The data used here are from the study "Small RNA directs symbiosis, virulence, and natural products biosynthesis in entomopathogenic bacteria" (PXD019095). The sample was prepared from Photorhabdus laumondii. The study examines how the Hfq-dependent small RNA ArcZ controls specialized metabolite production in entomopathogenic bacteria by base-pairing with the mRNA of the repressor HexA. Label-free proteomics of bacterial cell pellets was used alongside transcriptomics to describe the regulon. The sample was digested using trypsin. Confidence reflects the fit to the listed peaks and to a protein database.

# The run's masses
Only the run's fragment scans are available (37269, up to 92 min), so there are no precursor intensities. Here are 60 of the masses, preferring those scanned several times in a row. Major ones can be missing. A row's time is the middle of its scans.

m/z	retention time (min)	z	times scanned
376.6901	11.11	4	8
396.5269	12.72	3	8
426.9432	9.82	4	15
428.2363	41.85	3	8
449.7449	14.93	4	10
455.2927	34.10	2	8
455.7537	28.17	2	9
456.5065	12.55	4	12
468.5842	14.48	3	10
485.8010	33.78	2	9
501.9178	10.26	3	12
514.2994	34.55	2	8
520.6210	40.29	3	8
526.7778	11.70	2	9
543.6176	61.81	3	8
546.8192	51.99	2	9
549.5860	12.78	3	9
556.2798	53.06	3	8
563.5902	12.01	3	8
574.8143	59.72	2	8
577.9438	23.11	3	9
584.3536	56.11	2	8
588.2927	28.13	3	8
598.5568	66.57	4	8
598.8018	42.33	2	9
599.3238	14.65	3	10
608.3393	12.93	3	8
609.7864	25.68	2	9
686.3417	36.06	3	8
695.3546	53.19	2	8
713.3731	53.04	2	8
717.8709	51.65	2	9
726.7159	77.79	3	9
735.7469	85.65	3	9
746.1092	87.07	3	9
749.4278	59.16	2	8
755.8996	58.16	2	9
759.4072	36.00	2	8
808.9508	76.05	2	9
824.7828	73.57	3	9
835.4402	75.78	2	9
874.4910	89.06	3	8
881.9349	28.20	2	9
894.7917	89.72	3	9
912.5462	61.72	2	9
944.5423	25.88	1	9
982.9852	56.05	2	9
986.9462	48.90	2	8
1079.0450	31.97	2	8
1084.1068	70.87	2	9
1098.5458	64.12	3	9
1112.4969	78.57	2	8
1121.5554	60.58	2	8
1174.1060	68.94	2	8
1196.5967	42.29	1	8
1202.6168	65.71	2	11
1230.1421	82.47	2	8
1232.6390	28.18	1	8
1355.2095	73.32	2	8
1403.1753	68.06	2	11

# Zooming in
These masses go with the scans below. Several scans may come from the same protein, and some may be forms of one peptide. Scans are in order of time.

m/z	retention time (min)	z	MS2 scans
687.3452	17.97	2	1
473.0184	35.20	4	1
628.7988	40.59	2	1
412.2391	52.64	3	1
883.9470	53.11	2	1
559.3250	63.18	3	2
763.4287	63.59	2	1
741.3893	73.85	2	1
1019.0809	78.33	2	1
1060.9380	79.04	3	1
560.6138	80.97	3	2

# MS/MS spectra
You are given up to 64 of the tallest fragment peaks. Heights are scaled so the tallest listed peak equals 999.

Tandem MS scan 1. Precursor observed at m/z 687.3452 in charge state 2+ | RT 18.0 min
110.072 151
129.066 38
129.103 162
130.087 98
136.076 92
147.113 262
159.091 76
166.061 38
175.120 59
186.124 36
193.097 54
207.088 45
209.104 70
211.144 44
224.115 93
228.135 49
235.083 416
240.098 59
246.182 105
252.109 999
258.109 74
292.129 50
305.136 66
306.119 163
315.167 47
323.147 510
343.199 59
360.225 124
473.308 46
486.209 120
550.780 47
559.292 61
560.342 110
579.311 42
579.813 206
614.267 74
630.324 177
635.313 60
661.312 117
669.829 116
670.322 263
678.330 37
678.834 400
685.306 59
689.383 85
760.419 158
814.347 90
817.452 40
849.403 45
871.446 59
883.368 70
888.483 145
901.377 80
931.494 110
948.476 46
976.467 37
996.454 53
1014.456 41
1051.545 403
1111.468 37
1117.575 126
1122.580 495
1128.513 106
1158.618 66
Annotation: immonium H (110.072), y1-H2O (129.103), y1-NH3 (130.087), immonium Y (136.076), y1 (147.113), int HA (209.104), a2 (224.115), int LN (228.135), b2-NH3 (235.083), y2 (246.182), b2 (252.109), int YQ (292.129), b3-H2O (305.136), b3-NH3 (306.119), int SLN (315.167), b3 (323.147), y3-NH3 (343.199), y3 (360.225), y4 (473.308), b4 (486.209), y5 (560.342), b5 (614.267), y11 2+ (630.324), p-H2O 2+ (678.330), p-NH3 2+ (678.834), b6 (685.306), y6 (689.383), y7 (760.419), b7 (814.347), y8-NH3 (871.446), b8-H2O (883.368), y8 (888.483), b8 (901.377), b9-H2O (996.454), b9 (1014.456), y9 (1051.545), b10-NH3 (1111.468), y10 (1122.580), b10 (1128.513)
Likeliest peptide: NHAYQAESLNVK
Probability correct: 0.99
From: HigA family addiction module antidote protein (GPY51_00075, A0A6L9JEG0)

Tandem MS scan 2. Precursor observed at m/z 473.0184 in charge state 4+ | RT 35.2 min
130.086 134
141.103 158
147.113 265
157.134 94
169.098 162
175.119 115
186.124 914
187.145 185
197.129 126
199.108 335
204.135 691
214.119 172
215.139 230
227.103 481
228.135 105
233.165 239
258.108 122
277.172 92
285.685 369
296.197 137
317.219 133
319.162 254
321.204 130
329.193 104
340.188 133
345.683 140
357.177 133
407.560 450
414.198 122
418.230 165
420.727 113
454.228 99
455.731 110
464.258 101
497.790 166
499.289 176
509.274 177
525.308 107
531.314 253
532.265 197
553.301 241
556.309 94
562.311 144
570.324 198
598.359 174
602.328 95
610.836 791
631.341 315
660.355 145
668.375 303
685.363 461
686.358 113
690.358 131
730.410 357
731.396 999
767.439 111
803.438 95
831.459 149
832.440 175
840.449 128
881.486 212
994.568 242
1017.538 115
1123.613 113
Annotation: y1-NH3 (130.086), y1 (147.113), y2-H2O (186.124), y2 (204.135), y3 (319.162), int PEL (340.188), int QEV (357.177), y11 3+ (407.560), y4 (418.230), int PELN (454.228), y13 3+ (464.258), y9 2+ (497.790), b4 (499.289), y5 (531.314), b10-NH3 2+ (553.301), y10 2+ (562.311), b5 (598.359), y11 2+ (610.836), y6 (668.375), int PELNVH (690.358), y7 (767.439), y8 (881.486), y9 (994.568), y10 (1123.613)
Likeliest peptide: IKQEVAPELNVHLVDGK
Probability correct: 0.99
From: Lipid-A-disaccharide synthase (lpxB, Q7N8N4)

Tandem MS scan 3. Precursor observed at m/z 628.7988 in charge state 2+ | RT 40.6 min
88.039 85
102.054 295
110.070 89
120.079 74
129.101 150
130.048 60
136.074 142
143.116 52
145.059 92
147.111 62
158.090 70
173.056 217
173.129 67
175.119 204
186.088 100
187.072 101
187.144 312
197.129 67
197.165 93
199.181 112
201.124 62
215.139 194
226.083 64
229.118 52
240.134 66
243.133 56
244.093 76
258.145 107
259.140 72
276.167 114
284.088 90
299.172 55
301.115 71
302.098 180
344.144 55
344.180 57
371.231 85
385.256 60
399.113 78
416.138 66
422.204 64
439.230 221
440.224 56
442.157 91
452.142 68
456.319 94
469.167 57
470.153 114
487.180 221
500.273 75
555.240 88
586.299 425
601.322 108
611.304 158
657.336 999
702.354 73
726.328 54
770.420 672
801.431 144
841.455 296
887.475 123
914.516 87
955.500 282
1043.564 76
Annotation: no assignments
Likeliest peptide: unassigned
A peptide near this m/z would explain some peaks: TLELESEPLVK/2 at m/z 629.35, with y1 (147.111), b2 (215.139), b3 (344.180), y4 (456.319), b5 (586.299), y7 (801.431), y8 (914.516), y9 (1043.564)

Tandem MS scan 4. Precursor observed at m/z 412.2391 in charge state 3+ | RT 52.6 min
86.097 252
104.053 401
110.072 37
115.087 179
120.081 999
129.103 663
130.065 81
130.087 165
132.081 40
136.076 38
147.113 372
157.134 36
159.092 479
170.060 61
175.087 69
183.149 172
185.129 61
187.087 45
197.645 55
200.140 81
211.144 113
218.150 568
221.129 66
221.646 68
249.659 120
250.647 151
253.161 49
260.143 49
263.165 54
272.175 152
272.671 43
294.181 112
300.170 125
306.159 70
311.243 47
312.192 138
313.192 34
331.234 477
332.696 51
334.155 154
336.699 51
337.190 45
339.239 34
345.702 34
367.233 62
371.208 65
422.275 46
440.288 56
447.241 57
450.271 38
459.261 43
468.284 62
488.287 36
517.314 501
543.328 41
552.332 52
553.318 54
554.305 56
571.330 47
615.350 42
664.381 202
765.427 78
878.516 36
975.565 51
Annotation: immonium L/I (86.097), immonium M (104.053), immonium F (120.081), y1-H2O (129.103), y1-NH3 (130.087), y1 (147.113), int LA-CO (157.134), immonium W (159.092), int PL-CO (183.149), int LA (185.129), y2-H2O (200.140), int PL (211.144), y2 (218.150), y4-NH3 2+ (250.647), b2 (260.143), int WL-CO (272.175), int PLT-H2O (294.181), int WL (300.170), int FW-CO (306.159), int PLT (312.192), int PLT 13C (313.192), y3 (331.234), y5 2+ (332.696), int FW (334.155), int KPL (339.239), int WLA (371.208), int KPLT (440.288), int FWL (447.241), int PLTF (459.261), y8 2+ (488.287), y4 (517.314), y9-H2O 2+ (543.328), y9 2+ (552.332), b5-H2O (553.318), b5-NH3 (554.305), b5 (571.330), y5 (664.381), y6 (765.427), y7 (878.516), y8 (975.565)
Likeliest peptide: MKPLTFWLAK
Probability correct: 0.99
From: Lipid-A-disaccharide synthase (lpxB, Q7N8N4)

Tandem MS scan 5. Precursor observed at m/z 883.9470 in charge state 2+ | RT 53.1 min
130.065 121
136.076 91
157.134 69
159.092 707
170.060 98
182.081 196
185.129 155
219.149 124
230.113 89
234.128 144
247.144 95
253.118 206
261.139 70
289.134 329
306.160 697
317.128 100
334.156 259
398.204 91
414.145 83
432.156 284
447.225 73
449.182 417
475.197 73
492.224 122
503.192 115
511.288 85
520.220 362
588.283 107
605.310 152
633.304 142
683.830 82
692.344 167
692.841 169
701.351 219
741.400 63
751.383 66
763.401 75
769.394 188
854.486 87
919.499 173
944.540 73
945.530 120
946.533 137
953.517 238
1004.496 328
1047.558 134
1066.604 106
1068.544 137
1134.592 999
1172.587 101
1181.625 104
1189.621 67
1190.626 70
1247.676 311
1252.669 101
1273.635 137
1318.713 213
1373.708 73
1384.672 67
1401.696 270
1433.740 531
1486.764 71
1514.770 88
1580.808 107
Annotation: no assignments
Likeliest peptide: unknown

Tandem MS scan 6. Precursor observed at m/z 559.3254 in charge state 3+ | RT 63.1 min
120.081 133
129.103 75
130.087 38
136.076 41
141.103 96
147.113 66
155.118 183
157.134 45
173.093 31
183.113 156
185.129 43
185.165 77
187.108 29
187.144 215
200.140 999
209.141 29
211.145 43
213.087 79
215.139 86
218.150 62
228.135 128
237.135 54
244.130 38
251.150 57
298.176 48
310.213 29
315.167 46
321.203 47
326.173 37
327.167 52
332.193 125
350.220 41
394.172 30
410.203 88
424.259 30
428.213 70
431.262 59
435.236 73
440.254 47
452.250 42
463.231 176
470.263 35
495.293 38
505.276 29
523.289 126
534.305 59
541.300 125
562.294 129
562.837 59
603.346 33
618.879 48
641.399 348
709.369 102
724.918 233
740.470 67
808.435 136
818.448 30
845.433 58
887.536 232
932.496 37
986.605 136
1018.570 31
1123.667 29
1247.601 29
Annotation: immonium F (120.081), y1-H2O (129.103), y1-NH3 (130.087), y1 (147.113), a2 (200.140), int HV-CO (209.141), int IP (211.145), int PD (213.087), y2 (218.150), b2 (228.135), int HV (237.135), int LH (251.150), int VPL (310.213), y3-NH3 (315.167), y6 2+ (321.203), int IPD (326.173), y3 (332.193), int LHV (350.220), int PLVN (424.259), y4 (431.262), int PDLH (463.231), int PLVNA (495.293), int PDLHV (562.294), y11 2+ (618.879), y6 (641.399), int PDLHVF (709.369), y13 2+ (724.918), y7 (740.470), y8 (887.536), y9 (986.605), y10 (1123.667)
Likeliest peptide: NIPDLHVFVPLVNAK
Probability correct: 0.99
From: Lipid-A-disaccharide synthase (lpxB, Q7N8N4)

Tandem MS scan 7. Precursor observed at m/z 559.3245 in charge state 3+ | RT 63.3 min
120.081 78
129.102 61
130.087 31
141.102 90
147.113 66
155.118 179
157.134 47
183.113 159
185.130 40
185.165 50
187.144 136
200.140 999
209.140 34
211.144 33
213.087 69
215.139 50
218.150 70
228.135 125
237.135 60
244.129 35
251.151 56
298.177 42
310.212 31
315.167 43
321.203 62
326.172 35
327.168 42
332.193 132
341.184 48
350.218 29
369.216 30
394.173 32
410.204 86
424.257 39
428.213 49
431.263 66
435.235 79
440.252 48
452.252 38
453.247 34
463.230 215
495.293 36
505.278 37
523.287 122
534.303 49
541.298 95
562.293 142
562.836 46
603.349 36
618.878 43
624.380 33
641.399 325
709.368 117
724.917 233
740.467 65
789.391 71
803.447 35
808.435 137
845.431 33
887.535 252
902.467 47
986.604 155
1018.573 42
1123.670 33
The same precursor as scan 6 and at about the same time. Recurring here: scan 6's y6, y6 2+, y7, y8, y9, y10, y11 2+ and y13 2+.
Annotation: immonium F (120.081), y1-H2O (129.102), y1-NH3 (130.087), y1 (147.113), a2 (200.140), int HV-CO (209.140), int IP (211.144), int PD (213.087), y2 (218.150), b2 (228.135), int HV (237.135), int LH (251.151), int VPL (310.212), y3-NH3 (315.167), y6 2+ (321.203), int IPD (326.172), y3 (332.193), int LHV (350.218), int PLVN (424.257), y4 (431.263), int PDLH (463.230), int PLVNA (495.293), int PDLHV (562.293), y11 2+ (618.878), y6 (641.399), int PDLHVF (709.368), y13 2+ (724.917), y7 (740.467), y8 (887.535), y9 (986.604), y10 (1123.670)
Likeliest peptide: NIPDLHVFVPLVNAK
Probability correct: 0.99
From: Lipid-A-disaccharide synthase (lpxB, Q7N8N4)

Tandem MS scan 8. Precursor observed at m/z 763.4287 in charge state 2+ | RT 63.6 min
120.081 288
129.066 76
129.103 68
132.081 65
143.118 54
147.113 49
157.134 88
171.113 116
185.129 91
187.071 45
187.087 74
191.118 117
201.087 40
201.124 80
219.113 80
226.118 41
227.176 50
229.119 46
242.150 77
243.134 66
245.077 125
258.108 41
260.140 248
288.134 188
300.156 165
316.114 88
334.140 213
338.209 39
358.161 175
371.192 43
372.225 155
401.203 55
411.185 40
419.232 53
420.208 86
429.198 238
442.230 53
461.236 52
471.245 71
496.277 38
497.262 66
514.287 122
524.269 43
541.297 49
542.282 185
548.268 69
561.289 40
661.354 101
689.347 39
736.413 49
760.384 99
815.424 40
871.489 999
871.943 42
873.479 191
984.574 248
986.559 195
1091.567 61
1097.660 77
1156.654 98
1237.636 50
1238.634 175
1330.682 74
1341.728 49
Annotation: y1-H2O (129.103), y1 (147.113), a2 (157.134), b2 (185.129), b3 (300.156), int ADE (316.114), int DEL (358.161), a4 (401.203), b4-H2O (411.185), y4 (420.208), b4 (429.198), int DELL (471.245), a5 (514.287), b5-H2O (524.269), b5 (542.282), y5 (548.268), y6 (661.354), y8 (871.489), y9 (984.574), y10 (1097.660), y12 (1341.728)
Likeliest peptide: LADELLPLLQGSEK
Probability correct: 0.99
From: Lipid-A-disaccharide synthase (lpxB, Q7N8N4)
Likely interfering peptide: VAAEGIILAEVAADGK/2 at m/z 763.93, with b2 (171.113), b3 (242.150), b4 (371.192), y5 (461.236), b6 (541.297), y7 (689.347), y8 (760.384), y9 (873.479), y10 (986.559), y12 (1156.654)

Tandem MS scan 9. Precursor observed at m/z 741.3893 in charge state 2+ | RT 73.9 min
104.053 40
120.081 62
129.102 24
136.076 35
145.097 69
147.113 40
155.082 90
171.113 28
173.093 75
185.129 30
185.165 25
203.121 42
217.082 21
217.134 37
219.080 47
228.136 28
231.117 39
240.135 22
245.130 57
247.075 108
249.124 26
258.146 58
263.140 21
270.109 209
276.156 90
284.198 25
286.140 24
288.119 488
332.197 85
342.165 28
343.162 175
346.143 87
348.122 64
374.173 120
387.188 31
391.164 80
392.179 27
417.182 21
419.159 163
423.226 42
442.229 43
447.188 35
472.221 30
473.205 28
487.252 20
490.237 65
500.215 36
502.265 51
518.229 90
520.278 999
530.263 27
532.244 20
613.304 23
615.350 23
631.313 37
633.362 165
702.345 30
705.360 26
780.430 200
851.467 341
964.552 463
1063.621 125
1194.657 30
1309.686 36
Annotation: immonium M (104.053), immonium F (120.081), y1-H2O (129.102), a2 (145.097), y1 (147.113), b2-H2O (155.082), b2 (173.093), int LA (185.129), int MV-CO (203.121), int TD (217.082), int PF-CO (217.134), int DM-CO (219.080), int MV (231.117), int PF (245.130), int DM (247.075), y2-H2O (258.146), b3-H2O (270.109), y2 (276.156), int VLA (284.198), b3 (288.119), int LAF (332.197), int DMV (346.143), int TDM (348.122), int PFE (374.173), a4 (391.164), b4 (419.159), y3 (423.226), int TDMV (447.188), int LPFE (487.252), a5 (490.237), b5-H2O (500.215), y4-H2O (502.265), b5 (518.229), y4 (520.278), b6-H2O (613.304), y5-H2O (615.350), b6 (631.313), y5 (633.362), b7 (702.345), y6 (780.430), y7 (851.467), y8 (964.552), y9 (1063.621), y10 (1194.657), y11 (1309.686)
Likeliest peptide: ATDMVLAFLPFEK
Probability correct: 0.99
From: Lipid-A-disaccharide synthase (lpxB, Q7N8N4)

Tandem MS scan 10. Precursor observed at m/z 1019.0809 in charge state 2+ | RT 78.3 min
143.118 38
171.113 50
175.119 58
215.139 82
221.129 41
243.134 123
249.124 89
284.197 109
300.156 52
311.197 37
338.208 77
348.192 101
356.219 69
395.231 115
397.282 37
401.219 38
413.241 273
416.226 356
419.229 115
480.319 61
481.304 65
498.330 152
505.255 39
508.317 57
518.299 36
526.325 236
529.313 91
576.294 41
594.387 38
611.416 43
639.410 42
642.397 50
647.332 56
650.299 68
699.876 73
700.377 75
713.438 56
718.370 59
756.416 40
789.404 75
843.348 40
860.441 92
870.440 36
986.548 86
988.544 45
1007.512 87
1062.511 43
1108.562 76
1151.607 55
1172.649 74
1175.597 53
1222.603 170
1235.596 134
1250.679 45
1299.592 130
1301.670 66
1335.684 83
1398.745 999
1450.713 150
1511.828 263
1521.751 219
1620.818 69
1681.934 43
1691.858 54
Annotation: int LG-CO (143.118), int LG (171.113), y1 (175.119), a2 (215.139), b2 (243.134), int LLG (284.197), b3-H2O (338.208), b3 (356.219), b4-H2O (395.231), int LLGI (397.282), b4 (413.241), y4 (416.226), a5 (498.330), b5-H2O (508.317), b5 (526.325), y5 (529.313), a6 (611.416), b6 (639.410), y6 (642.397), y13 2+ (699.876), y13 2+ 13C (700.377), y7 (713.438), y14 2+ (756.416), y9 (986.548), y11 (1172.649), y13 (1398.745), y14 (1511.828), y16 (1681.934)
Likeliest peptide: ELLGILPESVC[Carbamidomethyl]LALLPGSR
Probability correct: 0.90
From: Lipid-A-disaccharide synthase (lpxB, Q7N8N4)
Likely interfering peptide: TFVAVADLNTFAAAAAAVC[Carbamidomethyl]R/2 at m/z 1020.02, with b2 (249.124), b3 (348.192), b4 (419.229), y4 (505.255), b5 (518.299), y5 (576.294), y6 (647.332), y7 (718.370), y8 (789.404), y9 (860.441), y10 (1007.512), y11 (1108.562), y12 (1222.603), y13 (1335.684), y14 (1450.713), y15 (1521.751), y16 (1620.818), y17 (1691.858)

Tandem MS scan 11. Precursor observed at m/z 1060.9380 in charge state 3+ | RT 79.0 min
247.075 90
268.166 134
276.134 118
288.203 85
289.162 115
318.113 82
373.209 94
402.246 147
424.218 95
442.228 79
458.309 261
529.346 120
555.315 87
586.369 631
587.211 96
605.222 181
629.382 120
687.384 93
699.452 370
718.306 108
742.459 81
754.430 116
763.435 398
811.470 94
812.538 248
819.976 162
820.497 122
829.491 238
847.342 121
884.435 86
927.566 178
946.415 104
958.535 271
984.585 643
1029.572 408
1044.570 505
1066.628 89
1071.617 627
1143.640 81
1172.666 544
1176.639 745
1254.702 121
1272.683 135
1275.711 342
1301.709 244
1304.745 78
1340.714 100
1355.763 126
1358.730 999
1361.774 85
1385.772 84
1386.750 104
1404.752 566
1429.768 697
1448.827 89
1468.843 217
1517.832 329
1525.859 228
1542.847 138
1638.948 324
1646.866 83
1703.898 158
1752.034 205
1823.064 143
Annotation: b3-H2O (268.166), y2 (288.203), b4 (373.209), b5-H2O (442.228), y4 (458.309), y5 (529.346), b6-H2O (555.315), y6 (586.369), y7 (699.452), b15-H2O 2+ (754.430), b15 2+ (763.435), b16-NH3 2+ (811.470), y8 (812.538), b16 2+ (819.976), y9 (927.566), y10 (984.585), b10 (1044.570), y11 (1071.617), y12 (1172.666), b12 (1254.702), y13 (1301.709), y26 2+ (1304.745), y14-H2O (1340.714), b13 (1355.763), y14 (1358.730), y15 (1429.768), b14 (1468.843), b15 (1525.859), y16 (1542.847), b16 (1638.948), b17 (1752.034), b18 (1823.064)
Likeliest peptide: ATISSIDSLRPLTIGLIAGETSGDILGAGLIR
Probability correct: 0.99
From: Lipid-A-disaccharide synthase (lpxB, Q7N8N4)
Likely interfering peptide: DMATGEIEVFAESLNIINR/2 at m/z 1061.53, with b2 (247.075), y2 (289.162), b3 (318.113), y3 (402.246), b6 (605.222), y5 (629.382), b7 (718.306), y6 (742.459), y7 (829.491), b8 (847.342), b9 (946.415), y8 (958.535), y9 (1029.572), y10 (1176.639), y11 (1275.711), y12 (1404.752), y13 (1517.832), y14 (1646.866), y15 (1703.898)

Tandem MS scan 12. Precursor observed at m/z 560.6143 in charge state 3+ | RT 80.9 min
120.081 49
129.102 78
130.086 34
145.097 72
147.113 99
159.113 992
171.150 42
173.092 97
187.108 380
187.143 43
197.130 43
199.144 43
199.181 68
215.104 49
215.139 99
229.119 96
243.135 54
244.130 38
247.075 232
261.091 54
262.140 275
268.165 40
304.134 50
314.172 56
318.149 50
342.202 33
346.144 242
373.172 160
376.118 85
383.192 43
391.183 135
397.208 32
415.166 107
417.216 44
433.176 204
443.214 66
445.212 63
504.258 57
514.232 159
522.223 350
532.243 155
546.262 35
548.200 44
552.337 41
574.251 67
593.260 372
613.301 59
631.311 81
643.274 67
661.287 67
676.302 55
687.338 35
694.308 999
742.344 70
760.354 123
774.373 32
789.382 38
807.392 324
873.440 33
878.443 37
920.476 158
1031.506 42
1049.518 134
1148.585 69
Annotation: no assignments
Likeliest peptide: no peptide assigned

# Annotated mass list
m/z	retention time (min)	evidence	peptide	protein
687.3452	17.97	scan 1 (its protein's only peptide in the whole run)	NHAYQAESLNVK	HigA family addiction module antidote protein (A0A6L9JEG0) (rests on one peptide)
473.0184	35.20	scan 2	IKQEVAPELNVHLVDGK	lpxB
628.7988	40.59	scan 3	no label	-
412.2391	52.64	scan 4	MKPLTFWLAK	lpxB
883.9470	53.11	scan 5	no label	-
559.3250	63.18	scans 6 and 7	NIPDLHVFVPLVNAK	lpxB
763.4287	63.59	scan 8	LADELLPLLQGSEK	lpxB
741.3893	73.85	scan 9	ATDMVLAFLPFEK	lpxB
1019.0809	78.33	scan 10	ELLGILPESVC[Carbamidomethyl]LALLPGSR	lpxB
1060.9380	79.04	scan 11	ATISSIDSLRPLTIGLIAGETSGDILGAGLIR	lpxB
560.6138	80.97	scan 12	no label	-

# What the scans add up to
- Scans 2, 4, 6, 7, 8, 9, 10 and 11: 7 peptides of Lipid-A-disaccharide synthase (lpxB, Q7N8N4). These scans cover residues 2-33, 145-157, 189-207, 228-242, 250-266, 301-310 and 343-356 of its 389 residues.